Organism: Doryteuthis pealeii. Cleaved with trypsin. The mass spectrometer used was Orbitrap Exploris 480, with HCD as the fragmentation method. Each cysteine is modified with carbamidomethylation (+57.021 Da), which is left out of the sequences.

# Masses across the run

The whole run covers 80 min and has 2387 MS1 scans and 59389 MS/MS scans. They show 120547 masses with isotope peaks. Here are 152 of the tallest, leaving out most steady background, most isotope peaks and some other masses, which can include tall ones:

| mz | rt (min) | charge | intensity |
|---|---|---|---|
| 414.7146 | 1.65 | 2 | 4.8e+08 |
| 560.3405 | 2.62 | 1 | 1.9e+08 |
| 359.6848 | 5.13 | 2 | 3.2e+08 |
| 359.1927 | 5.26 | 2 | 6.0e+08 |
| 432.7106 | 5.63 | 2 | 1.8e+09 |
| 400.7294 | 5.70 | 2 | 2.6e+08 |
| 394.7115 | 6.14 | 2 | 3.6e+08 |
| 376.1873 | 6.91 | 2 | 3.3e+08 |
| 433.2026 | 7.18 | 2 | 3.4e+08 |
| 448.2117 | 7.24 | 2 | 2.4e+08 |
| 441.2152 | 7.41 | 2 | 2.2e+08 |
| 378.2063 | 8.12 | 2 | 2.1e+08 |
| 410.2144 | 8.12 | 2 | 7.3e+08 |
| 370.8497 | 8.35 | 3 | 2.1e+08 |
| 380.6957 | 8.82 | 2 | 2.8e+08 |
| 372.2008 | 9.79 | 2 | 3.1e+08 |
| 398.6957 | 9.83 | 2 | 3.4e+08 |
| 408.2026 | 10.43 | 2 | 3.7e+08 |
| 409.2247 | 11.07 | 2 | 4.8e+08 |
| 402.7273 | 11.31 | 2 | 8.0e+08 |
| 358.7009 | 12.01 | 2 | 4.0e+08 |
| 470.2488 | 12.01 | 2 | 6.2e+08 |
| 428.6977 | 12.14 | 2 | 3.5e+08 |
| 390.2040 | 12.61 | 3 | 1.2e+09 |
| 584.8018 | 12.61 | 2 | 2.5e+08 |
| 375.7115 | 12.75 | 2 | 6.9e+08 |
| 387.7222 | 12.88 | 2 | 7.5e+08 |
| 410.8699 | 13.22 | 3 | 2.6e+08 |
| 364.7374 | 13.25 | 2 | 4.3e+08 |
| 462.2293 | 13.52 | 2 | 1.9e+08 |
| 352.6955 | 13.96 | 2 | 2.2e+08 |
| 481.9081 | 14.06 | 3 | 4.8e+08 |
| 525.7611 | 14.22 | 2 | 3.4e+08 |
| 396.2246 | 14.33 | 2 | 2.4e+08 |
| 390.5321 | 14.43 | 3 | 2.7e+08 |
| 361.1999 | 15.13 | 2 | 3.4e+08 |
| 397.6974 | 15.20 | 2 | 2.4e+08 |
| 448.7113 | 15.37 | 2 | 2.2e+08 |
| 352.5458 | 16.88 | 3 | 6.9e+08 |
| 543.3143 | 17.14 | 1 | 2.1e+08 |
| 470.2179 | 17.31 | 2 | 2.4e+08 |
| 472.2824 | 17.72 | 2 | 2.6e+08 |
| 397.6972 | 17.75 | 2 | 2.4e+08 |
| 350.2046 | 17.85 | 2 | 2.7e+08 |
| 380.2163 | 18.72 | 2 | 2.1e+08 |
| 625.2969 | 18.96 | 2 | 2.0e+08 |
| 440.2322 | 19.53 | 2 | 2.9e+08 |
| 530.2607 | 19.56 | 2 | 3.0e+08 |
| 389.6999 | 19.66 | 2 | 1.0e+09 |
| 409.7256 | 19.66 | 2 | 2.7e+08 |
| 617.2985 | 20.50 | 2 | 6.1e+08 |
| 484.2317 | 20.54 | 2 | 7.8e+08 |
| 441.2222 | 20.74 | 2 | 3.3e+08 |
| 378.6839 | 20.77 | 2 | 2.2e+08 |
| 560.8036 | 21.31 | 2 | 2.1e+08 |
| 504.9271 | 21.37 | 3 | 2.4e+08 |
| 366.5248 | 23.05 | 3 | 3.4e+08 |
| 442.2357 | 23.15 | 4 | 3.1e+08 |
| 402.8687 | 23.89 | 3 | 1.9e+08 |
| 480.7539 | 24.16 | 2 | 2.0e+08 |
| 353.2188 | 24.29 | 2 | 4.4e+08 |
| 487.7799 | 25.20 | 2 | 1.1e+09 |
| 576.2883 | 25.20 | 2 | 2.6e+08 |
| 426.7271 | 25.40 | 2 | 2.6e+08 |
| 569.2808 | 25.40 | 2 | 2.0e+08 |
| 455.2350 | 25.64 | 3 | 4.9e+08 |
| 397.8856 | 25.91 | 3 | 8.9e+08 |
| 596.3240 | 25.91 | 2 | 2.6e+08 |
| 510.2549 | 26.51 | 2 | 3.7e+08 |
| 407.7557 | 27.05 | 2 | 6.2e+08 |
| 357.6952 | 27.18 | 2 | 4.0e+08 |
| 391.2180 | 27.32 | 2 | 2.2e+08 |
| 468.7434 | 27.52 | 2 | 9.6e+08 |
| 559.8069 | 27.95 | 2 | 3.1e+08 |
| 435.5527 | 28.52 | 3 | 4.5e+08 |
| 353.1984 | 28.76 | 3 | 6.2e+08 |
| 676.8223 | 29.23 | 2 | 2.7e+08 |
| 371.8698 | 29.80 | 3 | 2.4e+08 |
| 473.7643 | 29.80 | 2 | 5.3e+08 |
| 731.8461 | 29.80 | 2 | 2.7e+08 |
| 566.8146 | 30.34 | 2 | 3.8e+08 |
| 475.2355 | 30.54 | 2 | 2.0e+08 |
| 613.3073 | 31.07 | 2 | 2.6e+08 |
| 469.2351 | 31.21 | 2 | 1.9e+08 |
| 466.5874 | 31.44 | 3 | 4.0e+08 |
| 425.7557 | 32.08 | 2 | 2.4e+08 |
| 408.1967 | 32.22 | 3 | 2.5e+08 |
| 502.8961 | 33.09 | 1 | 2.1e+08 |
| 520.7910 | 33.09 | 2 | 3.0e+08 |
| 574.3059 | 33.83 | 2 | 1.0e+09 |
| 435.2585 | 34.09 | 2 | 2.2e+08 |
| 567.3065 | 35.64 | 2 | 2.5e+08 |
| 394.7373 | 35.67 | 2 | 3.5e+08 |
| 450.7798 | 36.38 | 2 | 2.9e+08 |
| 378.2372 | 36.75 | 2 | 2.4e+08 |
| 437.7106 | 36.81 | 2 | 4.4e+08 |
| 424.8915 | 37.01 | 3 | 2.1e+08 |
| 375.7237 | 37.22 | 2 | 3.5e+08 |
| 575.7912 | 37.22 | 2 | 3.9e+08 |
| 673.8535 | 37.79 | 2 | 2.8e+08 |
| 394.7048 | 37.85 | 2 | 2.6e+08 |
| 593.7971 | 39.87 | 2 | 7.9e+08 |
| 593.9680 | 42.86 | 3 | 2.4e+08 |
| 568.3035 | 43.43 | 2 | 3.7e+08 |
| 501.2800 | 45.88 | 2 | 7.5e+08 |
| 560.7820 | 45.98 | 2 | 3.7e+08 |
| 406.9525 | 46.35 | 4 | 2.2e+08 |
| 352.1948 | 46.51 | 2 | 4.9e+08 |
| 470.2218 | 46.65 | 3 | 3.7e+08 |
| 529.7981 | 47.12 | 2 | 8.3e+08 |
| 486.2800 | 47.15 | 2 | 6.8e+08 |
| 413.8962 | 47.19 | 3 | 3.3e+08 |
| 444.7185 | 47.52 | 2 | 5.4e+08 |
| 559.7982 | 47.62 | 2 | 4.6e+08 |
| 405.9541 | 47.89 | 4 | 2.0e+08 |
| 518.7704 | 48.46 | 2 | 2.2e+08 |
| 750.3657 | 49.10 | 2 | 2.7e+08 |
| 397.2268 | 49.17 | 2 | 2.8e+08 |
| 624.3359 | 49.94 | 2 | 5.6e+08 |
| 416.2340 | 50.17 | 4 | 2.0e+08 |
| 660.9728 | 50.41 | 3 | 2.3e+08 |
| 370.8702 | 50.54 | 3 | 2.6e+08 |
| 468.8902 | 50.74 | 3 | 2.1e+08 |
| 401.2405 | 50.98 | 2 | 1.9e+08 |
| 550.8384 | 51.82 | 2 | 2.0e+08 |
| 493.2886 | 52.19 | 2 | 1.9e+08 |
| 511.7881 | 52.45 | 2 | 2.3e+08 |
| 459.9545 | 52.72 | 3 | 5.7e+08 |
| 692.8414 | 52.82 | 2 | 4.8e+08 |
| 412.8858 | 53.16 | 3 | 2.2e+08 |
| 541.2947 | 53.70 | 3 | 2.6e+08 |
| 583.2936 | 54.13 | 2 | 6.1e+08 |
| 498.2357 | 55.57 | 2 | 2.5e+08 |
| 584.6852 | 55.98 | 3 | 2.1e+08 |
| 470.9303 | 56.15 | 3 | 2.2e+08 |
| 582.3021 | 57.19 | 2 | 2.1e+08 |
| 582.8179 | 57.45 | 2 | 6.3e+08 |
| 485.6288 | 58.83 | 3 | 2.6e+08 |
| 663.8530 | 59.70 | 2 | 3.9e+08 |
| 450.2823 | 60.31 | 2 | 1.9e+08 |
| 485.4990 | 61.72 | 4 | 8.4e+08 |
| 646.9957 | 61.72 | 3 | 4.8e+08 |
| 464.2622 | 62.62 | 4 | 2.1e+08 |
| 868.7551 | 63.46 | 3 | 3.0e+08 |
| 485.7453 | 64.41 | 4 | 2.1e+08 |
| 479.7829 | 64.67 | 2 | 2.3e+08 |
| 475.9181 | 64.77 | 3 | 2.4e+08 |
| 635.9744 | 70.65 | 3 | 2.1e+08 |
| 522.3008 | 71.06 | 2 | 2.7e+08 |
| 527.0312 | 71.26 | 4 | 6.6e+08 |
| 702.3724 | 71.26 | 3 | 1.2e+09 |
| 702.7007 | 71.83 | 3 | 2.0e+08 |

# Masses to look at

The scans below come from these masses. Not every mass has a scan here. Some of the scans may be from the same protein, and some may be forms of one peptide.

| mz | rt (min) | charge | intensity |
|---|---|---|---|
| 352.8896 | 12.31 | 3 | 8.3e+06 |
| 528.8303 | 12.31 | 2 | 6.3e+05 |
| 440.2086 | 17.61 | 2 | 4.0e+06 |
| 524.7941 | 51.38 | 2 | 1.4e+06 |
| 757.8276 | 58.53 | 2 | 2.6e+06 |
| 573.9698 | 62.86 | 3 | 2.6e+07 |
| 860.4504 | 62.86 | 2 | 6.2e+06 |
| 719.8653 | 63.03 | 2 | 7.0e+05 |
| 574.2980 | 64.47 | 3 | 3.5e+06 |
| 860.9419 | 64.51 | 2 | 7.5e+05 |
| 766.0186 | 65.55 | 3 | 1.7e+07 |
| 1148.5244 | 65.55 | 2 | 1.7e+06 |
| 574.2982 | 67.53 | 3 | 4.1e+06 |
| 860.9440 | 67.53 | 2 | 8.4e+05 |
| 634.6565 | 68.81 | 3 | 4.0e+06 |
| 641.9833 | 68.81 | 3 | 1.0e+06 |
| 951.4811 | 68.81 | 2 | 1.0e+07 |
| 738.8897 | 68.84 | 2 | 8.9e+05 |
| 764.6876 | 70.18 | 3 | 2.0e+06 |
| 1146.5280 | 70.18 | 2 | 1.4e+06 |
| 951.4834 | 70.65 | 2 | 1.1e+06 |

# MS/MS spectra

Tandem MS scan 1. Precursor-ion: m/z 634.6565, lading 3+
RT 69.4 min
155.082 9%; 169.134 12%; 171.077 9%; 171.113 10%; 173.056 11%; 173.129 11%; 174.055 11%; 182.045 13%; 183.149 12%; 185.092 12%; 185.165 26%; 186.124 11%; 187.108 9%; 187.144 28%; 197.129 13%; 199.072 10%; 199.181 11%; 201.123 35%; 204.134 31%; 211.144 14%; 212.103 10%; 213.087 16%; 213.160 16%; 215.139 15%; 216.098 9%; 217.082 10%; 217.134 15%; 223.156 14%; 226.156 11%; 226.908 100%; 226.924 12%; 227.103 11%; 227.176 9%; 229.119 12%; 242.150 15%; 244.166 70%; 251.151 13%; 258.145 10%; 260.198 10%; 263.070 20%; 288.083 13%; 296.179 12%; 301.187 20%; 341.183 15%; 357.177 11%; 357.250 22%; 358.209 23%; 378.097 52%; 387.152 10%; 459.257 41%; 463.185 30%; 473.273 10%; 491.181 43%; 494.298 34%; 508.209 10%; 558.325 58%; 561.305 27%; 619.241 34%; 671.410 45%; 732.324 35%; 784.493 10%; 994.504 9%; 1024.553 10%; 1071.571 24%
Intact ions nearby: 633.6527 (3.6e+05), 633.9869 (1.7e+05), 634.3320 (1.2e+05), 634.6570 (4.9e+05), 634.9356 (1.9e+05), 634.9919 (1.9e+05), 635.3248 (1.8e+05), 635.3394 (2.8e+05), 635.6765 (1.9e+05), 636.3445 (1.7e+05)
Fragment annotation: y2 +PK at 244.17; y3 +N at 358.21; y4 +T at 459.26; y5 +V at 558.33; y6 +L at 671.41; y7 +L at 784.49; y10 +GDD at 1071.57; b2 +DM(ox) at 263.07; b3 +D at 378.10; b4 +I at 491.18; b5 +Q at 619.24; b6 +I at 732.32; y2-H2O at 226.16; y3-NH3 at 341.18; b2-CH4SO at 199.07; a4 at 463.19; internal-GDD at 288.08; internal-DIQ at 357.18; internal-VGDD at 387.15
Sequences that fit:
- DM(ox)DIQIVGDDLLVTNPK	confident, 99%
From: Enolase (O02654, Doryteuthis pealeii)

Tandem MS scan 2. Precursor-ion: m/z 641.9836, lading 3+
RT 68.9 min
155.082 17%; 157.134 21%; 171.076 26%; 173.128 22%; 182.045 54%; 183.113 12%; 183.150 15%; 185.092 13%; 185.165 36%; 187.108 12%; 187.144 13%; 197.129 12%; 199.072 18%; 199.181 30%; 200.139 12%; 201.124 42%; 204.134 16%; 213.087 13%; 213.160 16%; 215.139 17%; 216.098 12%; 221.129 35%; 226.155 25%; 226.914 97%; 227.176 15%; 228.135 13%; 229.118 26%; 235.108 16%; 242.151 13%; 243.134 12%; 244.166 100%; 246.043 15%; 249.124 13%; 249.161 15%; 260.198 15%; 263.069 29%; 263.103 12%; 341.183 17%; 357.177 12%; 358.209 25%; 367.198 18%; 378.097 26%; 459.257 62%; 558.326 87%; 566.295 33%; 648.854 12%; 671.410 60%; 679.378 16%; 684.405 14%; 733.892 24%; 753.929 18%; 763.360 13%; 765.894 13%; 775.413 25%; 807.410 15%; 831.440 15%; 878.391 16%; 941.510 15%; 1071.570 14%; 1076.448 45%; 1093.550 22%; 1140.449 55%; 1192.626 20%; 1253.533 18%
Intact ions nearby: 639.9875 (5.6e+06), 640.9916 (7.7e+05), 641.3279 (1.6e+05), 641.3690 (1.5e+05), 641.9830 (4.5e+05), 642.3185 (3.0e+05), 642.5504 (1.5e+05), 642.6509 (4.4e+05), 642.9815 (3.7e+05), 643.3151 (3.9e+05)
Against scan 1, this peptide measures about 21.98 Da heavier. The peaks in common include that scan's b2, b3, y2, y3, y4, y5 and y6. Shifted by that mass: scan 1's y10 to 1093.55.
Fragment annotation: y2 +PK at 244.17; y3 +N at 358.21; y4 +T at 459.26; y5 +V at 558.33; y6 +L at 671.41; y10 at 1093.55; y11 +V at 1192.63; y15^2+ at 831.44; b2 +DM(ox) at 263.07; b3 +D at 378.10; b10 at 1140.45; b11 +L at 1253.53; y2-H2O at 226.16; y3-NH3 at 341.18; y4-H2O^2+ at 221.13; b2-CH4SO at 199.07; b10-CH4SO at 1076.45; internal-DIQ at 357.18
Sequences that fit:
- DM(ox)DIQIVGDDLLVTNPK plus a sodium ion in place of a proton (+21.982 Da), site not determined	probable, 90%
From: Enolase (O02654, Doryteuthis pealeii)

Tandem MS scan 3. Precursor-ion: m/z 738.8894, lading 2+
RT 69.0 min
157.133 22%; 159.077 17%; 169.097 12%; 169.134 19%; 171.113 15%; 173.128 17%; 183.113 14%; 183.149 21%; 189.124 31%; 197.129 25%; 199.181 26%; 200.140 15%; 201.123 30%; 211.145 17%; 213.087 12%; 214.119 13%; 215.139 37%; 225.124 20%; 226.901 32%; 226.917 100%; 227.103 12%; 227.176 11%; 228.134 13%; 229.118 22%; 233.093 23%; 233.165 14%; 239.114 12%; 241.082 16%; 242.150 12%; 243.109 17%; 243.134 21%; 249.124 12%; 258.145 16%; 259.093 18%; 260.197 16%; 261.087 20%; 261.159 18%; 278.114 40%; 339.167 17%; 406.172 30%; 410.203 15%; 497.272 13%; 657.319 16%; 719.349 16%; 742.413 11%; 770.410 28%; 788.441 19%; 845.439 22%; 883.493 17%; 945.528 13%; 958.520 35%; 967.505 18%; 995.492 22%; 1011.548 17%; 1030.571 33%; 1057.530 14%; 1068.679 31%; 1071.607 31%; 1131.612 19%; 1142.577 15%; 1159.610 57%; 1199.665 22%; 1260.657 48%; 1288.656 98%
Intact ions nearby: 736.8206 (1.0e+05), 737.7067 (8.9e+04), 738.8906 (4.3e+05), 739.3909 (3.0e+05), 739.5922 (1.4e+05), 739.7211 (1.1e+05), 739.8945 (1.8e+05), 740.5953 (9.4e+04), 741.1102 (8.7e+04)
Fragment annotation: y2 +LG at 189.12; y7 at 845.44; y8 +L at 958.52; y9 +I at 1071.61; y10 +Q at 1199.67; b2 +YN at 278.11; b3 +Q at 406.17; b6 +ILR at 788.44; b8 +IE at 1030.57; b9 +E at 1159.61; b10 +E at 1288.66; y2-H2O at 171.11; b2-NH3 at 261.09; b9-NH3 at 1142.58; a9 at 1131.61; a10 at 1260.66
Sequences that fit:
- YNQILRIEEELG	probable, 85%
- YNQLLRIEEELG	unlikely, 10%
From: Enolase (O02654, Doryteuthis pealeii)

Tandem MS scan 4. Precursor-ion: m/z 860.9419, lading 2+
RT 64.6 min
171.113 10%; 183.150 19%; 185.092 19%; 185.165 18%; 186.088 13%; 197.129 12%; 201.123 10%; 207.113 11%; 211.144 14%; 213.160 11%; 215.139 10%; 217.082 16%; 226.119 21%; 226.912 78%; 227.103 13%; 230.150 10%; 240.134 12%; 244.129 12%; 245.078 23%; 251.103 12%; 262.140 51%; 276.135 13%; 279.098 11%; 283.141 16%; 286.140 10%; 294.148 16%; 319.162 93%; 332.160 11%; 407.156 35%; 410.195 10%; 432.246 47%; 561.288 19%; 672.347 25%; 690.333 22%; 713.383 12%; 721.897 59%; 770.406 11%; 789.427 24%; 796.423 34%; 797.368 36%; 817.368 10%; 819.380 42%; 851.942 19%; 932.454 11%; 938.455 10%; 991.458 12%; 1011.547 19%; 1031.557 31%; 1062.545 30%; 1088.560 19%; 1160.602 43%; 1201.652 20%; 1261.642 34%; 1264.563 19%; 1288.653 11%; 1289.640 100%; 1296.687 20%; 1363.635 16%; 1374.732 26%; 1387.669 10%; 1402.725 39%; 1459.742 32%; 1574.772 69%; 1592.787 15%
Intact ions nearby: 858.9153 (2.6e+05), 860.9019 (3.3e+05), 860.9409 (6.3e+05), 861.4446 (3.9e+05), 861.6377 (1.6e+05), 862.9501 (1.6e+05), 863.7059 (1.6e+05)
Fragment annotation: y2 +DK at 262.14; y3 +G at 319.16; y4 +L at 432.25; y5 +E at 561.29; y6 +E at 690.33; y7 +E at 819.38; y7^2+ at 410.20; y8 +I at 932.45; y9 +R at 1088.56; y10 +L at 1201.65; y12^2+ +QI at 721.90; b2 +YN(deam) at 279.10; b3 +Q at 407.16; b6 +ILR at 789.43; b8 +IE at 1031.56; b9 +E at 1160.60; b10 +E at 1289.64; b11 +L at 1402.73; b12 +G at 1459.74; b13 +D at 1574.77; y2-H2O at 244.13; y12-NH3^2+ at 713.38; y13-H2O^2+ at 770.41; a2 at 251.10; a10 at 1261.64; a11 at 1374.73; parent-H2O^2+ at 851.94; internal-LG at 171.11; internal-LGD at 286.14
Sequences that fit:
- YN(deam)QILRIEEELGDK	confident, 99%
From: Enolase (O02654, Doryteuthis pealeii)

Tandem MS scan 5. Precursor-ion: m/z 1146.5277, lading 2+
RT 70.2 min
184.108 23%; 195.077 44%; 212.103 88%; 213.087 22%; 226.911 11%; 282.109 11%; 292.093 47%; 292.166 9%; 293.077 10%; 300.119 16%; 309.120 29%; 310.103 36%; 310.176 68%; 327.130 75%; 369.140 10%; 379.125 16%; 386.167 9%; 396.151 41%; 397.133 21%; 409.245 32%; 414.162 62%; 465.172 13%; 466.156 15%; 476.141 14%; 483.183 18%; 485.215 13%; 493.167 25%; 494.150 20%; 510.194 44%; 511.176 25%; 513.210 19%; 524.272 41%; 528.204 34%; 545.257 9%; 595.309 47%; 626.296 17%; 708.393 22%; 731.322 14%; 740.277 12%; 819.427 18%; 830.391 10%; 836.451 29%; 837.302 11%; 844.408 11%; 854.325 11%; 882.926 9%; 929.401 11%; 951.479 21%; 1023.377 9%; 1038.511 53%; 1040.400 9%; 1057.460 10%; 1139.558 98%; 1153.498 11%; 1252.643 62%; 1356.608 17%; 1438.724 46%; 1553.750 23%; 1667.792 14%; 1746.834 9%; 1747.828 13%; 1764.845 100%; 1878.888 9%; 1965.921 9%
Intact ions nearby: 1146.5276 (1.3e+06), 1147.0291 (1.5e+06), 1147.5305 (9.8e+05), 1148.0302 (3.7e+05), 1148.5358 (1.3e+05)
Fragment annotation: y2 +YK at 310.18; y3 +V at 409.25; y4 +D at 524.27; y5 +A at 595.31; y6 +L at 708.39; y7 +Q at 836.45; y8 +D at 951.48; y9 +S at 1038.51; y10 +T at 1139.56; y11 +L at 1252.64; y12 +W at 1438.72; y13 +D at 1553.75; y14 +N at 1667.79; y15 +P at 1764.85; y15^2+ at 882.93; y16 +N at 1878.89; y17 +S at 1965.92; b2 +NP at 212.10; b3 +D at 327.13; b4 +S at 414.16; b5 +N at 528.20; b8 +PND at 854.33; b9 +W at 1040.40; b10 +L at 1153.50; y2-H2O at 292.17; y7-NH3 at 819.43; y15-H2O at 1746.83; y15-NH3 at 1747.83; b2-NH3 at 195.08; b3-H2O at 309.12; b3-NH3 at 310.10; b4-H2O at 396.15; b4-NH3 at 397.13; b5-H2O at 510.19; b5-NH3 at 511.18; b8-NH3 at 837.30; b9-NH3 at 1023.38; a2 at 184.11; a4 at 386.17; internal-PD at 213.09; internal-PDS-H2O at 282.11; internal-PDS at 300.12; internal-PNDW at 513.21; internal-PNDWL at 626.30
Sequences that fit:
- NPDSNPNDWLTSDQLADVYK	confident, 99%
From: Enolase (O02654, Doryteuthis pealeii)

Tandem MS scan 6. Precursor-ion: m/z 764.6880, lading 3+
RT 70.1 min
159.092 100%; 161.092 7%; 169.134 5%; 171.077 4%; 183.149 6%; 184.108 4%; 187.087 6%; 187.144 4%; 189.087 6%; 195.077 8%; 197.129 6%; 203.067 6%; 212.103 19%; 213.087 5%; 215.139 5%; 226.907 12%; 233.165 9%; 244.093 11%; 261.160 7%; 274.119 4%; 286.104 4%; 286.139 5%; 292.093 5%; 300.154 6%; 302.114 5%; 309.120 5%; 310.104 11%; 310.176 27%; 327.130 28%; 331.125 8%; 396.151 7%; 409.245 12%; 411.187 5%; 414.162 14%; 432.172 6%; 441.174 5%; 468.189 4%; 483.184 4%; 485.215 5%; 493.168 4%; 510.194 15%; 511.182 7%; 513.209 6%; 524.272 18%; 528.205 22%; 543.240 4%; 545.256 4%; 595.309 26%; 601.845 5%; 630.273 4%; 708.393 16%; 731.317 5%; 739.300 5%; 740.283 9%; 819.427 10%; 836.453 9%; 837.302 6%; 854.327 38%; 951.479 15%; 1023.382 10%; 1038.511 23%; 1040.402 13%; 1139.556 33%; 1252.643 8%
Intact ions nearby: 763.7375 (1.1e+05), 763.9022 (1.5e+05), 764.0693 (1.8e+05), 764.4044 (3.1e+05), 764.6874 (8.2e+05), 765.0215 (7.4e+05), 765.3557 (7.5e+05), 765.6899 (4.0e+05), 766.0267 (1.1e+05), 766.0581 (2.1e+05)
Same neutral mass as scan 5, at another charge and at about the same time. The peaks in common include that scan's y4, y5, y6, y7, y8, y9, y10 and y11.
Fragment annotation: y2 +YK at 310.18; y3 +V at 409.25; y4 +D at 524.27; y5 +A at 595.31; y6 +L at 708.39; y7 +Q at 836.45; y8 +D at 951.48; y9 +S at 1038.51; y10 +T at 1139.56; y11 +L at 1252.64; b2 +NP at 212.10; b3 +D at 327.13; b4 +S at 414.16; b5 +N at 528.21; b7 +PN at 739.30; b8 +D at 854.33; b9 +W at 1040.40; y7-NH3 at 819.43; b2-NH3 at 195.08; b3-H2O at 309.12; b3-NH3 at 310.10; b4-H2O at 396.15; b5-H2O at 510.19; b5-NH3 at 511.18; b8-NH3 at 837.30; b9-NH3 at 1023.38; a2 at 184.11; internal-TS-CO at 161.09; internal-TS-H2O at 171.08; internal-LT-CO at 187.14; internal-TS at 189.09; internal-LT-H2O at 197.13; internal-DS at 203.07; internal-PD at 213.09; internal-LT at 215.14; internal-DQ at 244.09; internal-DW-CO at 274.12; internal-ADV at 286.14; internal-LAD at 300.15; internal-DW at 302.11; internal-SDQ at 331.13; internal-TSDQ at 432.17; internal-NPND at 441.17; internal-PNDW at 513.21; W immonium at 159.09
Sequences that fit:
- NPDSNPNDWLTSDQLADVYK	confident, 99%
From: Enolase (O02654, Doryteuthis pealeii)

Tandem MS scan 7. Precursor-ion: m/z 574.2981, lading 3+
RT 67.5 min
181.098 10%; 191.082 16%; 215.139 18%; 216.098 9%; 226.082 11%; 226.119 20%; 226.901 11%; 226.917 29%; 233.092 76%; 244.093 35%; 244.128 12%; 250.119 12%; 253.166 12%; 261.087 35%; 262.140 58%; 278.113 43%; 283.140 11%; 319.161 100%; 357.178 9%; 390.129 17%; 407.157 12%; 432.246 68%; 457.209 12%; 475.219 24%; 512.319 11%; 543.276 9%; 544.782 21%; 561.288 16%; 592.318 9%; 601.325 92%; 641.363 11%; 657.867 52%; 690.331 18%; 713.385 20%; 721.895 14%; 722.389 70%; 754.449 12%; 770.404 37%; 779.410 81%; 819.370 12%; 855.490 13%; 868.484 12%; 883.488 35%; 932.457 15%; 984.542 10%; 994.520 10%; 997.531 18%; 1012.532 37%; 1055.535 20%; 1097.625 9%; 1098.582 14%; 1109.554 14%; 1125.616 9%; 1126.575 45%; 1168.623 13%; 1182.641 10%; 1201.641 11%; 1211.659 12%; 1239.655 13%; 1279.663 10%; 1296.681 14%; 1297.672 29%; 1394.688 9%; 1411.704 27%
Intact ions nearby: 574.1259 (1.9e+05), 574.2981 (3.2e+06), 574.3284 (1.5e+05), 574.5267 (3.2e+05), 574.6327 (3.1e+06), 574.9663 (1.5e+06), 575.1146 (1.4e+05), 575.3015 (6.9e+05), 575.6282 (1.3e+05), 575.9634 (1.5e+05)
The same neutral mass as scan 4, at another charge, but 3 min later. A modification may sit on another residue here, which would move the fragments between the two sites. The peaks in common include that scan's y2, y3, y4, y5, y6, y7, y8 and y10.
Fragment annotation: y2 +DK at 262.14; y3 +G at 319.16; y4 +L at 432.25; y5 +E at 561.29; y6 +E at 690.33; y7 +E at 819.37; y8 +I at 932.46; y9^2+ +R at 544.78; y10 +L at 1201.64; y10^2+ at 601.33; y11^2+ +I at 657.87; y12^2+ +Q(deam) at 722.39; y13^2+ +N at 779.41; b2 +YN at 278.11; b3 +Q(deam) at 407.16; y2-H2O at 244.13; y5-H2O at 543.28; y10-H2O^2+ at 592.32; y12-H2O^2+ at 713.39; y13-H2O^2+ at 770.40; b2-NH3 at 261.09; b3-NH3 at 390.13; a2 at 250.12; internal-NQ(deam)-CO at 216.10; internal-NQ(deam) at 244.09; internal-NQ(deam)I at 357.18; internal-Q(deam)ILR at 512.32
Sequences that fit:
- YNQ(deam)ILRIEEELGDK	confident, 99%
From: Enolase (O02654, Doryteuthis pealeii)

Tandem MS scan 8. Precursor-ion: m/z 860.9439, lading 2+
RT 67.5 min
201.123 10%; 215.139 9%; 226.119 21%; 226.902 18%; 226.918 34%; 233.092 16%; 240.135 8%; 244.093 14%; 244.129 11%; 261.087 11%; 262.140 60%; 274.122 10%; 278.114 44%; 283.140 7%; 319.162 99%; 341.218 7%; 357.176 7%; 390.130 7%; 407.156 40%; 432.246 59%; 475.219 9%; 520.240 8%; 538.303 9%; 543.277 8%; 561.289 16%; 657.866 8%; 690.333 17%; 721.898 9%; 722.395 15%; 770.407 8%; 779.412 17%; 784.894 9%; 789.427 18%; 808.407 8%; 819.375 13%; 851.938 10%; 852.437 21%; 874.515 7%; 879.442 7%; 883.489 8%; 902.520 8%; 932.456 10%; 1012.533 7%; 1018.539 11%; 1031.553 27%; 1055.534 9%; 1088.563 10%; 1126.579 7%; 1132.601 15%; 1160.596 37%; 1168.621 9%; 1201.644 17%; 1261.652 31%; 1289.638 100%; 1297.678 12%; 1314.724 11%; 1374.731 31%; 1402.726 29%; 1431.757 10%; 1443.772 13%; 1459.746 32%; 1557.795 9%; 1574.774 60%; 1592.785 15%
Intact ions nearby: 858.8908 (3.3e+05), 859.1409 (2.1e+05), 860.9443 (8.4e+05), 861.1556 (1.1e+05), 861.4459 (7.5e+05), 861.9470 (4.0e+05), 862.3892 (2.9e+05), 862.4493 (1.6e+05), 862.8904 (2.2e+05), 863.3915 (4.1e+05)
Same neutral mass as scan 7, in a different charge state and at about the same time. Shared peaks include that scan's y5, y6, y7, y8, y10, y11^2+, y12^2+ and y13^2+.
Fragment annotation: y2 +DK at 262.14; y3 +G at 319.16; y4 +L at 432.25; y5 +E at 561.29; y6 +E at 690.33; y7 +E at 819.38; y8 +I at 932.46; y9 +R at 1088.56; y10 +L at 1201.64; y11 +I at 1314.72; y11^2+ at 657.87; y12 +Q(deam) at 1443.77; y12^2+ at 722.40; y13^2+ +N at 779.41; b2 +YN at 278.11; b3 +Q(deam) at 407.16; b4 +I at 520.24; b6 +LR at 789.43; b8 +IE at 1031.55; b9 +E at 1160.60; b10 +E at 1289.64; b11 +L at 1402.73; b12 +G at 1459.75; b13 +D at 1574.77; y2-H2O at 244.13; y5-H2O at 543.28; y13-H2O^2+ at 770.41; b2-NH3 at 261.09; b3-NH3 at 390.13; a9 at 1132.60; a10 at 1261.65; a11 at 1374.73; a12 at 1431.76; parent-H2O^2+ at 851.94; parent-NH3^2+ at 852.44; internal-NQ(deam) at 244.09; internal-NQ(deam)I at 357.18
Sequences that fit:
- YNQ(deam)ILRIEEELGDK	confident, 99%
From: Enolase (O02654, Doryteuthis pealeii)

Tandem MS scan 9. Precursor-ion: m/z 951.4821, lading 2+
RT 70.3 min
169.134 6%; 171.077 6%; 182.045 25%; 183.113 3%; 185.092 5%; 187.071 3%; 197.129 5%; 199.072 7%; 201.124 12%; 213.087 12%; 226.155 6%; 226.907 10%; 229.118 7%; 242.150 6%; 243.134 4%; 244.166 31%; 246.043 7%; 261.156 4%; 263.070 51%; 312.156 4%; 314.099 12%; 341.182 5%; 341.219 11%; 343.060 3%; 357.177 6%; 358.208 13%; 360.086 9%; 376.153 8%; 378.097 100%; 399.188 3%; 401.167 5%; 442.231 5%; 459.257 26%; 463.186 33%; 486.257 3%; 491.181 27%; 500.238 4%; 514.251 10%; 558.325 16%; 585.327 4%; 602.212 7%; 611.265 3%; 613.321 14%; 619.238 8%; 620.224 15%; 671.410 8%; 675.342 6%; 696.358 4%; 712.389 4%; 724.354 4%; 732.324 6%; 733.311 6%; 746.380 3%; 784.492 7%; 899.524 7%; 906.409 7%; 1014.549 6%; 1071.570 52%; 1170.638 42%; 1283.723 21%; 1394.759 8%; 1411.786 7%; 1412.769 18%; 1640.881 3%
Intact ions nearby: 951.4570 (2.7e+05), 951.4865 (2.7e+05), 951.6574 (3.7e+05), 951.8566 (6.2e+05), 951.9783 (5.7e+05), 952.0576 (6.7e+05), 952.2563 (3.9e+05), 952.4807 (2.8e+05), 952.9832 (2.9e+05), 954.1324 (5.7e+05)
The same neutral mass as scan 1, at another charge. The peaks in common include that scan's b6, y2, y3, y4, y5, y6, y7 and y10.
Fragment annotation: y2 +PK at 244.17; y3 +N at 358.21; y4 +T at 459.26; y5 +V at 558.33; y6 +L at 671.41; y7 +L at 784.49; y8 +D at 899.52; y9 +D at 1014.55; y10 +G at 1071.57; y11 +V at 1170.64; y12 +I at 1283.72; y13 +Q at 1411.79; b2 +DM(ox) at 263.07; b3 +D at 378.10; b4 +I at 491.18; b5 +Q at 619.24; b6 +I at 732.32; y2-H2O at 226.16; y3-NH3 at 341.18; y4-NH3 at 442.23; y13-NH3 at 1394.76; b2-CH4SO at 199.07; b3-CH4SO at 314.10; b3-H2O at 360.09; b5-NH3 at 602.21; a4 at 463.19; internal-VT-H2O at 183.11; internal-VT at 201.12; internal-DI at 229.12; internal-IQ at 242.15; internal-QIV at 341.22; internal-DIQ at 357.18; internal-M(ox)DI at 376.15; internal-GDDL at 401.17
Sequences that fit:
- DM(ox)DIQIVGDDLLVTNPK	confident, 99%
From: Enolase (O02654, Doryteuthis pealeii)

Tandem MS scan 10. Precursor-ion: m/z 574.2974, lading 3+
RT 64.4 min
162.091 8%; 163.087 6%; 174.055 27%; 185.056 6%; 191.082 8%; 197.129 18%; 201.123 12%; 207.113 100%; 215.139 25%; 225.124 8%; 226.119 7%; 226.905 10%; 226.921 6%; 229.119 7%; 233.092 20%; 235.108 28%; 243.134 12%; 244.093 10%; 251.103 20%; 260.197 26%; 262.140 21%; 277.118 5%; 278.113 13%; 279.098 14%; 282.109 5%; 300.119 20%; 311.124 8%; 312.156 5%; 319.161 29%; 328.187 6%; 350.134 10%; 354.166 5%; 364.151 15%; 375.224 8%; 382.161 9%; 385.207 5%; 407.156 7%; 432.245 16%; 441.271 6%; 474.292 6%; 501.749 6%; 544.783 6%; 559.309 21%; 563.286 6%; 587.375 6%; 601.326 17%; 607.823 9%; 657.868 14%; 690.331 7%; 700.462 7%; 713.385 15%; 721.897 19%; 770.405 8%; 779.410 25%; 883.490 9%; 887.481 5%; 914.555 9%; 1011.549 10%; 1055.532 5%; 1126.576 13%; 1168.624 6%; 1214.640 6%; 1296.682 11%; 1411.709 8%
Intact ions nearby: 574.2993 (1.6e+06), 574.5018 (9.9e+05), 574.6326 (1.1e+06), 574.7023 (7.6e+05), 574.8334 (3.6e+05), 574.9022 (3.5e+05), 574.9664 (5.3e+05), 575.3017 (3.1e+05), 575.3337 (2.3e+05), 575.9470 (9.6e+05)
The same neutral mass as scan 4, in a different charge state and at about the same time. Shared peaks include scan 4's b2, b3, y2, y3, y4, y6 and y12^2+.
Fragment annotation: y2 +DK at 262.14; y3 +G at 319.16; y4 +L at 432.25; y6 +EE at 690.33; y9^2+ +RIE at 544.78; y10^2+ +L at 601.33; y11^2+ +I at 657.87; y12^2+ +Q at 721.90; y13^2+ +N(deam) at 779.41; b2 +YN(deam) at 279.10; b3 +Q at 407.16; y12-NH3^2+ at 713.39; y13-H2O^2+ at 770.41; a2 at 251.10
Sequences that fit:
- YN(deam)QILRIEEELGDK	probable, 95%
From: Enolase (O02654, Doryteuthis pealeii)

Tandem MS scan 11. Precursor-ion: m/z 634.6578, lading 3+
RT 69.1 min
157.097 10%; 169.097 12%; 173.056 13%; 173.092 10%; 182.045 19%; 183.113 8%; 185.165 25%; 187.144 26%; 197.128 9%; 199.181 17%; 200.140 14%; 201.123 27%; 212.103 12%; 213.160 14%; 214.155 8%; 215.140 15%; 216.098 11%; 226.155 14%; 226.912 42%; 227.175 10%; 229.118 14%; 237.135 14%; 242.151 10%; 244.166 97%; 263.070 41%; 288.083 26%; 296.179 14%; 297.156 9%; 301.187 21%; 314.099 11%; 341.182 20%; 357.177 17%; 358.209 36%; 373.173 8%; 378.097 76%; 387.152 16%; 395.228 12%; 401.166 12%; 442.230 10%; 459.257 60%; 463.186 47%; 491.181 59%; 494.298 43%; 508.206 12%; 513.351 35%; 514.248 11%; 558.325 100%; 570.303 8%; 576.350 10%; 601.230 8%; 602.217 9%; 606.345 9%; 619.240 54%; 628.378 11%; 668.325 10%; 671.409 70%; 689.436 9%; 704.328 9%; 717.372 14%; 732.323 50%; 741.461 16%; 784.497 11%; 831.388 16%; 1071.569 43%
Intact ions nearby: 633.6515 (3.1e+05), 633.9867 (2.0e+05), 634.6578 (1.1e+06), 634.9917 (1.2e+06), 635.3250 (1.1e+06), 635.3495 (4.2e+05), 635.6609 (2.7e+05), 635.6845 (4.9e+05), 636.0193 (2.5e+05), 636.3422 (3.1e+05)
The same neutral mass as scan 9, at another charge. Recurring here: that scan's b6, y2, y3, y4, y5, y6, y7 and y10.
Fragment annotation: y2 +PK at 244.17; y3 +N at 358.21; y4 +T at 459.26; y5 +V at 558.33; y6 +L at 671.41; y7 +L at 784.50; y10 +GDD at 1071.57; b2 +DM(ox) at 263.07; b3 +D at 378.10; b4 +I at 491.18; b5 +Q at 619.24; b6 +I at 732.32; b7 +V at 831.39; y2-H2O at 226.16; y3-NH3 at 341.18; y4-NH3 at 442.23; b3-CH4SO at 314.10; b5-H2O at 601.23; b5-NH3 at 602.22; b6-CH4SO at 668.33; a4 at 463.19; a6 at 704.33; internal-VG at 157.10; internal-GD at 173.06; internal-VT-H2O at 183.11; internal-IV-CO at 185.17; internal-LL-CO at 199.18; internal-VT at 201.12; internal-NP at 212.10; internal-IV at 213.16; internal-IQ-CO at 214.16; internal-TN at 216.10; internal-LL at 227.18; internal-DI at 229.12; internal-IQ at 242.15; internal-GDD at 288.08; internal-DIQ at 357.18; internal-VGDD at 387.15; internal-GDDL at 401.17
Sequences that fit:
- DM(ox)DIQIVGDDLLVTNPK	confident, 99%
From: Enolase (O02654, Doryteuthis pealeii)

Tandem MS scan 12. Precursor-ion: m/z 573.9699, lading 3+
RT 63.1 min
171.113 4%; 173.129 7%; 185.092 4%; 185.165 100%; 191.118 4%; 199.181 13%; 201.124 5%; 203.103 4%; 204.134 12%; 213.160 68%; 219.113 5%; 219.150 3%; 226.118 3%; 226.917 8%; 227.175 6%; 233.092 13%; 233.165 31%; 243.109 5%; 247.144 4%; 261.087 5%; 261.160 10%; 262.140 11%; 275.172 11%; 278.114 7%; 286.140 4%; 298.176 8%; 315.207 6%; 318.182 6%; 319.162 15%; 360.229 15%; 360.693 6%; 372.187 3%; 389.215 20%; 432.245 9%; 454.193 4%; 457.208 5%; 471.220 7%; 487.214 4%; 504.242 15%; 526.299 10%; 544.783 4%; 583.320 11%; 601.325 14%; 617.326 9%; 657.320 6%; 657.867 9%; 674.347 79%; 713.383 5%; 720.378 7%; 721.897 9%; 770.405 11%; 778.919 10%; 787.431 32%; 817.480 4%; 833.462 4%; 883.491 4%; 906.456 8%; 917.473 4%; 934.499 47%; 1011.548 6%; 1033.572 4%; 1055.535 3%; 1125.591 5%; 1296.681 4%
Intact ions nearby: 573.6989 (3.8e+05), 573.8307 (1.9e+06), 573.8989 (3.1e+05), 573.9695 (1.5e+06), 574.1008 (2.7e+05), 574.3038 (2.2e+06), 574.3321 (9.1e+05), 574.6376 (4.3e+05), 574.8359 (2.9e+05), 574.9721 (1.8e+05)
Compared with scan 4, this peptide measures about 0.98 Da lighter. Recurring here: scan 4's y2, y3, y4 and y12^2+. Moved by the same mass: that scan's b2 to 278.11.
Fragment annotation: y2 +DK at 262.14; y3 +G at 319.16; y4 +L at 432.25; y9^2+ at 544.78; y10^2+ +L at 601.33; y11^2+ +I at 657.87; y12^2+ +Q at 721.90; y13^2+ +N at 778.92; b2 +YN at 278.11; y12-NH3^2+ at 713.38; y13-NH3^2+ at 770.41; b2-NH3 at 261.09
Sequences that fit:
- YNQILRIEEELGDK	probable, 90%
From: Enolase (O02654, Doryteuthis pealeii)
Likely also present: LVFLGLDNAGK (2+), giving y2 at 204.13; b2 at 213.16; y3 at 275.17; b3 at 360.23; y4 at 389.22; y5 at 504.24; y6 at 617.33; y7 at 674.35; y8 at 787.43; y9 at 934.50; y10 at 1033.57

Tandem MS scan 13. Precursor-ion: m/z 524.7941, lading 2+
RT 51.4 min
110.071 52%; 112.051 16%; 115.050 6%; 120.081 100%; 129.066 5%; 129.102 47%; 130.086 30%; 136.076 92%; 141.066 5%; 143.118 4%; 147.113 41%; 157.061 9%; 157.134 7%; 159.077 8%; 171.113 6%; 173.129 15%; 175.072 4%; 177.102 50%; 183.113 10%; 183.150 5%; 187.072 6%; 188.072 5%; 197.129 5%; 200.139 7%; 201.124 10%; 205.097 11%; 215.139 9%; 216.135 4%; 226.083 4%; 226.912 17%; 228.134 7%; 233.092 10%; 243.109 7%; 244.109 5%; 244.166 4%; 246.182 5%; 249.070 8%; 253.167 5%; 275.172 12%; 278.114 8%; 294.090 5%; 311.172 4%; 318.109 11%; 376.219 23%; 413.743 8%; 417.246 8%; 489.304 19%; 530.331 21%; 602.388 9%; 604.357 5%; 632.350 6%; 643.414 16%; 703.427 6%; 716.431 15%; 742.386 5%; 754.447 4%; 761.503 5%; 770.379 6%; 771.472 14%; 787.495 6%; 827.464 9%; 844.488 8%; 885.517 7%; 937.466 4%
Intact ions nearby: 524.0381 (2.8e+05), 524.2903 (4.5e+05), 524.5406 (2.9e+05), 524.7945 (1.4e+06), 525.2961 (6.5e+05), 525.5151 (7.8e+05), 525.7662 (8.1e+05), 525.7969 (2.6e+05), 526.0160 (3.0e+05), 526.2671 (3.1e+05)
Against scan 3, this peptide measures about 428.19 Da lighter. The peaks in common include that scan's b2. Shifted by that mass: that scan's y7 to 417.25 (y3 here), y8 to 530.33 (y4 here), y9 to 643.41 (y5 here), y10 to 771.47 (y6 here).
Fragment annotation: y3 +RIE at 417.25; y4 +L at 530.33; y5 +I at 643.41; y6 +Q at 771.47; y7 +N at 885.52; b2 +YN at 278.11; y6-NH3 at 754.45; Y immonium at 136.08
Sequences that fit:
- YNQILRIE	likely, 80%
- YNQLLRIE	unlikely, 10%
From: Enolase (O02654, Doryteuthis pealeii)

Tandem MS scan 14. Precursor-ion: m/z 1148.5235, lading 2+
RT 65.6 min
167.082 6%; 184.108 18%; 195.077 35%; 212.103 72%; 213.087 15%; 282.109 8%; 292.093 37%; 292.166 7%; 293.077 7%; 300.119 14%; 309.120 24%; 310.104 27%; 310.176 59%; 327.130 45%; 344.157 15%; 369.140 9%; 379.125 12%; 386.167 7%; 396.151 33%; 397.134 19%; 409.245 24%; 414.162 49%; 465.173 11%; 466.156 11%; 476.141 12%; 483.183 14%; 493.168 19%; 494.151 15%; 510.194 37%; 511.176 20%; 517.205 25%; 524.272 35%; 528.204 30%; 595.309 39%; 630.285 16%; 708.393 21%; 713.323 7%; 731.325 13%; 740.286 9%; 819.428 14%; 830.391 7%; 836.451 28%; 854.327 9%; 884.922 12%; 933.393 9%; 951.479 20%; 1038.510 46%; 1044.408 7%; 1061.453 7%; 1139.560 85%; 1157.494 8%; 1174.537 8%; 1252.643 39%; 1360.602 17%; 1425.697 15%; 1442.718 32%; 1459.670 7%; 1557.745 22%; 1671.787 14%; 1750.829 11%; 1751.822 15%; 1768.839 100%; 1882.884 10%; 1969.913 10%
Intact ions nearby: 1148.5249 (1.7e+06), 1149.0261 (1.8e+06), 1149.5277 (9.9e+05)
Against scan 6, the neutral mass is about 3.99 Da heavier. Recurring here: that scan's y4, y5, y6, y7, y8, y9, y10 and y11. Shifted by that mass: scan 6's b9 to 1044.41.
Fragment annotation: y2 +YK at 310.18; y3 +V at 409.25; y4 +D at 524.27; y5 +A at 595.31; y6 +L at 708.39; y7 +Q at 836.45; y8 +D at 951.48; y9 +S at 1038.51; y10 +T at 1139.56; y11 +L at 1252.64; y12 +W(kyn) at 1442.72; y13 +D at 1557.75; y14 +N at 1671.79; y15 +P at 1768.84; y15^2+ at 884.92; y16 +N at 1882.88; y17 +S at 1969.91; b2 +NP at 212.10; b3 +D at 327.13; b4 +S at 414.16; b5 +N at 528.20; b8 +PND at 854.33; b9 +W(kyn) at 1044.41; b10 +L at 1157.49; y2-H2O at 292.17; y7-NH3 at 819.43; y12-NH3 at 1425.70; y15-H2O at 1750.83; y15-NH3 at 1751.82; b2-NH3 at 195.08; b3-H2O at 309.12; b3-NH3 at 310.10; b4-H2O at 396.15; b4-NH3 at 397.13; b5-H2O at 510.19; b5-NH3 at 511.18; a2 at 184.11; a4 at 386.17; internal-PD at 213.09; internal-PDS-H2O at 282.11; internal-PDS at 300.12; internal-PNDW(kyn) at 517.21; internal-PNDW(kyn)L at 630.29
Sequences that fit:
- NPDSNPNDW(kyn)LTSDQLADVYK	probable, 90%
From: Enolase (O02654, Doryteuthis pealeii)

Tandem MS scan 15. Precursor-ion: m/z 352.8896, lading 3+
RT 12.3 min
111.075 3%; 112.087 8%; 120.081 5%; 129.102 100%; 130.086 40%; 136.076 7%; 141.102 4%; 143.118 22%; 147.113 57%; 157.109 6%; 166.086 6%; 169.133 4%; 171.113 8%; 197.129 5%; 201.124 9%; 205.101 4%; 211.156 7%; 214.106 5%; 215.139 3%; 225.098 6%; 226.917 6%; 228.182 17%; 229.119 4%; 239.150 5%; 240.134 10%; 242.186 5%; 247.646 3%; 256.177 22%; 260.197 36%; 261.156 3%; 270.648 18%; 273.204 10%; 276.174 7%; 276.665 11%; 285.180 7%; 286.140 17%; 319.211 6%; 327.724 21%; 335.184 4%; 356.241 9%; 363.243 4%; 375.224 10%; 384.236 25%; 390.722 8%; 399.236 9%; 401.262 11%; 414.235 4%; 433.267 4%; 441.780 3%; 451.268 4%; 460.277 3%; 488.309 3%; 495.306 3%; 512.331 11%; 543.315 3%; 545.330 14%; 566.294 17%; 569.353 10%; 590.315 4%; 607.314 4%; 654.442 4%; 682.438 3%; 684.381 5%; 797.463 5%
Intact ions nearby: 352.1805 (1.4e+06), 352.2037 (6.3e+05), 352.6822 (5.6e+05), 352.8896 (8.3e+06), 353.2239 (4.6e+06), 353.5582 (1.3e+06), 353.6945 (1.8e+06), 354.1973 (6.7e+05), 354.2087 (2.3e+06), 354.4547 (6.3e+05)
Fragment annotation: y1 +K at 147.11; y2 +L at 260.20; y3 +D at 375.22; y4 +I at 488.31; y5 +G at 545.33; b2 +RV at 256.18; b3 +Q at 384.24; b4 +K at 512.33; b5 +G at 569.35; b5^2+ at 285.18; b6 +I at 682.44; b7 +D at 797.46; b7^2+ at 399.24; y1-H2O at 129.10; y1-NH3 at 130.09; y2-H2O at 242.19; b2-NH3 at 239.15; b2-NH3^2+ at 120.08; b4-NH3 at 495.31; b5-H2O^2+ at 276.17; b5-NH3^2+ at 276.67; b7-NH3^2+ at 390.72; a2 at 228.18; a3 at 356.24; a6 at 654.44; internal-GI-CO at 143.12; internal-GI at 171.11; internal-ID-CO at 201.12; internal-ID at 229.12; internal-GID at 286.14; internal-KGID at 414.24; R-NH3 immonium at 112.09
Sequences that fit:
- RVQKGIDLK	confident, 99%
From: Enolase (O02654, Doryteuthis pealeii)

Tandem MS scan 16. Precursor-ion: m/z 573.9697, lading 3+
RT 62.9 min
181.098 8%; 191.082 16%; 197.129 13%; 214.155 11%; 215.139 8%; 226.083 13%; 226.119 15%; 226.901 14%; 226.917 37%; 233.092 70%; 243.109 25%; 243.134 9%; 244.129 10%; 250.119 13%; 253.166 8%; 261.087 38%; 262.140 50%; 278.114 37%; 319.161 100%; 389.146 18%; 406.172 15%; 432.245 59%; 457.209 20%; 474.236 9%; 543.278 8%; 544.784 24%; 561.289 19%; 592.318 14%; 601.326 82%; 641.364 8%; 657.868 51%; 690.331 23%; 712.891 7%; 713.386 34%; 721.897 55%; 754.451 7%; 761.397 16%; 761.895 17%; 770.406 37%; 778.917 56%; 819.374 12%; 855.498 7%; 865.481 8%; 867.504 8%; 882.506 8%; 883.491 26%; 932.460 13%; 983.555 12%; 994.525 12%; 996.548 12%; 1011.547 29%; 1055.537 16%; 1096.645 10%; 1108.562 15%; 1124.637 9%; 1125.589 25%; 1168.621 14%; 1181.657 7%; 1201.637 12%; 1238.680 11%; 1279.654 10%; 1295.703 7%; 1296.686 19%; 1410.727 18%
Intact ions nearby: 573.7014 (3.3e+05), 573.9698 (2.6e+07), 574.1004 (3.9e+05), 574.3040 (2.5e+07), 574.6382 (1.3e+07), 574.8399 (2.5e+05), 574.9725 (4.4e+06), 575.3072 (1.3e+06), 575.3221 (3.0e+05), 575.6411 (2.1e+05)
The same precursor as scan 12 and at about the same time. Recurring here: that scan's y2, y3, y4, y9^2+, y10^2+, y11^2+, y12^2+ and y13^2+.
Fragment annotation: y2 +DK at 262.14; y3 +G at 319.16; y4 +L at 432.25; y5 +E at 561.29; y6 +E at 690.33; y7 +E at 819.37; y8 +I at 932.46; y9^2+ +R at 544.78; y10 +L at 1201.64; y10^2+ at 601.33; y11^2+ +I at 657.87; y12^2+ +Q at 721.90; y13^2+ +N at 778.92; b2 +YN at 278.11; b3 +Q at 406.17; y2-H2O at 244.13; y5-H2O at 543.28; y10-H2O^2+ at 592.32; y12-H2O^2+ at 712.89; y12-NH3^2+ at 713.39; y13-NH3^2+ at 770.41; b2-NH3 at 261.09; b3-NH3 at 389.15; a2 at 250.12; internal-IE-CO at 215.14; internal-NQ at 243.11; internal-IE at 243.13
Sequences that fit:
- YNQILRIEEELGDK	confident, 99%
From: Enolase (O02654, Doryteuthis pealeii)

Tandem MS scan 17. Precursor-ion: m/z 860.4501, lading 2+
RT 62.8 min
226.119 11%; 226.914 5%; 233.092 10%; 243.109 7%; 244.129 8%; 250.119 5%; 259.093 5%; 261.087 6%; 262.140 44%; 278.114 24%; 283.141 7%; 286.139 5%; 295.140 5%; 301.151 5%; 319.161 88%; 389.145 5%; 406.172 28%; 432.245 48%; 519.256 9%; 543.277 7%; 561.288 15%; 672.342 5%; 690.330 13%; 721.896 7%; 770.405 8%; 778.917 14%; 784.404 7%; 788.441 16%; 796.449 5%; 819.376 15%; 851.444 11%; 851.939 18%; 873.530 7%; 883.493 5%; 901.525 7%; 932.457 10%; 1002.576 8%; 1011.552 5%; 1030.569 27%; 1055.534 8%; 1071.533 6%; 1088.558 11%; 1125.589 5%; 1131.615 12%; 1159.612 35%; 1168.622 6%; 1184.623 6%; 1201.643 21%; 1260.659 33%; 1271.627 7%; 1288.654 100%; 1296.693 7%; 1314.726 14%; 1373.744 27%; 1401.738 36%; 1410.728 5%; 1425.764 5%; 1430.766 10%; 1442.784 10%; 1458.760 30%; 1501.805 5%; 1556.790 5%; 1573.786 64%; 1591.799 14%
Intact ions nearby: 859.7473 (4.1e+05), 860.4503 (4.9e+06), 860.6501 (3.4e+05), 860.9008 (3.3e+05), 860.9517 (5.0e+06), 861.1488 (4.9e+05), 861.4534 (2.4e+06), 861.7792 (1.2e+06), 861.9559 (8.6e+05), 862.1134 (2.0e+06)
Same neutral mass as scan 16, at another charge and at about the same time. The peaks in common include scan 16's y4, y5, y6, y7, y8, y10, y12^2+ and y13^2+.
Fragment annotation: y2 +DK at 262.14; y3 +G at 319.16; y4 +L at 432.25; y5 +E at 561.29; y6 +E at 690.33; y7 +E at 819.38; y8 +I at 932.46; y9 +R at 1088.56; y10 +L at 1201.64; y11 +I at 1314.73; y12 +Q at 1442.78; y12^2+ at 721.90; y13^2+ +N at 778.92; b2 +YN at 278.11; b3 +Q at 406.17; b4 +I at 519.26; b6 +LR at 788.44; b7 +I at 901.53; b8 +E at 1030.57; b9 +E at 1159.61; b10 +E at 1288.65; b11 +L at 1401.74; b12 +G at 1458.76; b13 +D at 1573.79; y2-H2O at 244.13; y3-H2O at 301.15; y5-H2O at 543.28; y9-NH3 at 1071.53; y10-NH3 at 1184.62; y12-NH3 at 1425.76; y13-NH3^2+ at 770.41; b2-NH3 at 261.09; b3-NH3 at 389.15; b10-NH3 at 1271.63; a2 at 250.12; a7 at 873.53; a8 at 1002.58; a9 at 1131.62; a10 at 1260.66; a11 at 1373.74; a12 at 1430.77; parent-H2O^2+ at 851.44; parent-NH3^2+ at 851.94; internal-NQ at 243.11; internal-EE at 259.09; internal-LGD at 286.14
Sequences that fit:
- YNQILRIEEELGDK	confident, 99%
From: Enolase (O02654, Doryteuthis pealeii)

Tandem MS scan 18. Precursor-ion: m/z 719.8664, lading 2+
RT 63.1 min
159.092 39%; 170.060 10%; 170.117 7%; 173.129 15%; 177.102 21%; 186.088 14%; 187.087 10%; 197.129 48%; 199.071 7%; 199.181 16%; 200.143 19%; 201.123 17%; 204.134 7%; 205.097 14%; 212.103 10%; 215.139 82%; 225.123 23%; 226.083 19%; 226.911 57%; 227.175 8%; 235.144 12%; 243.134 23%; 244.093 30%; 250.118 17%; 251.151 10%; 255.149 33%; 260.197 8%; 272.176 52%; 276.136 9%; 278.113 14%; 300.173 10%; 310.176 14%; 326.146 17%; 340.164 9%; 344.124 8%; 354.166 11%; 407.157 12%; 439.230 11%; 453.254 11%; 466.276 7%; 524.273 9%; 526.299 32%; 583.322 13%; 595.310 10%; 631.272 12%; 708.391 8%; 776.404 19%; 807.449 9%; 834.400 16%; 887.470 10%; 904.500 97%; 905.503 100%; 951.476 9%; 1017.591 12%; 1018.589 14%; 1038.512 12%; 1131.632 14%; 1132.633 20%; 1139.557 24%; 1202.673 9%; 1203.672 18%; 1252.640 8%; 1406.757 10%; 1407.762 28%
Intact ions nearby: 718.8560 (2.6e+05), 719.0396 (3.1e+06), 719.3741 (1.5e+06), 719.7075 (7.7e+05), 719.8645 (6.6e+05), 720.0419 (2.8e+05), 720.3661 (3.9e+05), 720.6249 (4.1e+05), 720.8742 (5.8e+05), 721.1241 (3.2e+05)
Against scan 5, the neutral mass is about 853.32 Da lighter. Recurring here: that scan's y2, y4, y5, y6, y8, y9, y10 and y11. Shifted by that mass: scan 5's b10 to 300.17 (b2 here).
Fragment annotation: y2 +YK at 310.18; y4 +DV at 524.27; y5 +A at 595.31; y6 +L at 708.39; y8 +DQ at 951.48; y9 +S at 1038.51; y10 +T at 1139.56; y11 +L at 1252.64; b2 +WL at 300.17; a2 at 272.18; W immonium at 159.09
Sequences that fit:
- WLTSDQLADVYK	probable, 95%
From: Enolase (O02654, Doryteuthis pealeii)

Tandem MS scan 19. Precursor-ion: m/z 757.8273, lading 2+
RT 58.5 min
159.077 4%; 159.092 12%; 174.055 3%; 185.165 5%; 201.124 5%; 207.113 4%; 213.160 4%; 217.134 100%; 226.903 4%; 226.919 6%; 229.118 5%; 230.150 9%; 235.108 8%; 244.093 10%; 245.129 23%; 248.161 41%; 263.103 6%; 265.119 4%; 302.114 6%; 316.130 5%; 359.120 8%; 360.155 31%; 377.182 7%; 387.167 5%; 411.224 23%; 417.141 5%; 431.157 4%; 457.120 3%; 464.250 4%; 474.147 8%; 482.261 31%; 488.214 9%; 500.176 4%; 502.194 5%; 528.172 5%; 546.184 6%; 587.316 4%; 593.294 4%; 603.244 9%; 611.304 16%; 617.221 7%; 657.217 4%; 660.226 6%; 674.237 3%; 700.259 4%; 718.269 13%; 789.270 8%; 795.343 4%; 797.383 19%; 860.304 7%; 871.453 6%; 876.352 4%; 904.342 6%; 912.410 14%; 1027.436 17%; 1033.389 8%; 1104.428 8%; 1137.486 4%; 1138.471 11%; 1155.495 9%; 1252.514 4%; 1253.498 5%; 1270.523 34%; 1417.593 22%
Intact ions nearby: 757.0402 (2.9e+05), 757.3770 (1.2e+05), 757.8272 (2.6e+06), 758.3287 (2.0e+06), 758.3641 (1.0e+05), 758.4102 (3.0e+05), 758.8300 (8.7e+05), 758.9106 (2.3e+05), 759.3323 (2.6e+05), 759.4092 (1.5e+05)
Fragment annotation: y2 +TK at 248.16; y3 +Y at 411.22; y4 +A at 482.26; y5 +E at 611.30; y6 +W at 797.38; y7 +D at 912.41; y8 +D at 1027.44; y9 +Q at 1155.50; y10 +D at 1270.52; y11 +F at 1417.59; b2 +PF at 245.13; b3 +D at 360.16; b4 +Q at 488.21; b5 +D at 603.24; b6 +D at 718.27; b7 +W at 904.34; b8 +E at 1033.39; b9 +A at 1104.43; y2-H2O at 230.15; y4-H2O at 464.25; y5-H2O at 593.29; y9-H2O at 1137.49; y9-NH3 at 1138.47; y10-H2O at 1252.51; y10-NH3 at 1253.50; b6-H2O at 700.26; a2 at 217.13; a7 at 876.35; internal-AY-CO at 207.11; internal-AY at 235.11; internal-DQ at 244.09; internal-FD at 263.10; internal-YT at 265.12; internal-DW at 302.11; internal-WE at 316.13; internal-DQD at 359.12; internal-WEA at 387.17; internal-DDW at 417.14; internal-DWE at 431.16; internal-DQDD at 474.15; internal-DWEA at 502.19; internal-DDWE at 546.18; W immonium at 159.09
Sequences that fit:
- PFDQDDWEAYTK	confident, 99%
From: Enolase (O02654, Doryteuthis pealeii)

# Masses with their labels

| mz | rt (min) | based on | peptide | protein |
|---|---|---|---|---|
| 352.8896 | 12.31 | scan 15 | RVQKGIDLK | Enolase (O02654) |
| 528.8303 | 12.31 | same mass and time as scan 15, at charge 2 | RVQKGIDLK | Enolase (O02654) |
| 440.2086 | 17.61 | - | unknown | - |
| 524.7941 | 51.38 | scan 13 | YNQILRIE (I or L uncertain) | Enolase (O02654) |
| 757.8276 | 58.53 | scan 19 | PFDQDDWEAYTK | Enolase (O02654) |
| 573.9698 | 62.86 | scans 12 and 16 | YNQILRIEEELGDK | Enolase (O02654) |
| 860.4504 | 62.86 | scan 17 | YNQILRIEEELGDK | Enolase (O02654) |
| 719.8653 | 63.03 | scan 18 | WLTSDQLADVYK | Enolase (O02654) |
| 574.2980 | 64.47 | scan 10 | YN(deam)QILRIEEELGDK | Enolase (O02654) |
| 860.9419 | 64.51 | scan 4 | YN(deam)QILRIEEELGDK | Enolase (O02654) |
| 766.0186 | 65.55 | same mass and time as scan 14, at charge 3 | NPDSNPNDW(kyn)LTSDQLADVYK | Enolase (O02654) |
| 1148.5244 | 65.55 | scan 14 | NPDSNPNDW(kyn)LTSDQLADVYK | Enolase (O02654) |
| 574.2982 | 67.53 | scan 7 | YNQ(deam)ILRIEEELGDK | Enolase (O02654) |
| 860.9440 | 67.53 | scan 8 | YNQ(deam)ILRIEEELGDK | Enolase (O02654) |
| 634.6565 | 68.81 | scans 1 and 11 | DM(ox)DIQIVGDDLLVTNPK | Enolase (O02654) |
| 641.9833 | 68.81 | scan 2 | DM(ox)DIQIVGDDLLVTNPK + a sodium ion in place of a proton (+21.982 Da) (site open) | Enolase (O02654) |
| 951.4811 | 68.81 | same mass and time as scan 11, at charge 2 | DM(ox)DIQIVGDDLLVTNPK | Enolase (O02654) |
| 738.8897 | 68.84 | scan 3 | YNQILRIEEELG | Enolase (O02654) |
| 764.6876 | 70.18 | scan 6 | NPDSNPNDWLTSDQLADVYK | Enolase (O02654) |
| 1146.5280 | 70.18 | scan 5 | NPDSNPNDWLTSDQLADVYK | Enolase (O02654) |
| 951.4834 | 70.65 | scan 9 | DM(ox)DIQIVGDDLLVTNPK | Enolase (O02654) |

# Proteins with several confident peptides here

- Scans 1, 2, 3, 4, 5, 6, 7, 8, 9, 10, 11, 12, 13, 14, 15, 16, 17, 18 and 19: 8 peptides of Enolase (O02654, Doryteuthis pealeii). These scans cover residues 263-282, 296-307, 311-336 and 408-421 of its 434 residues.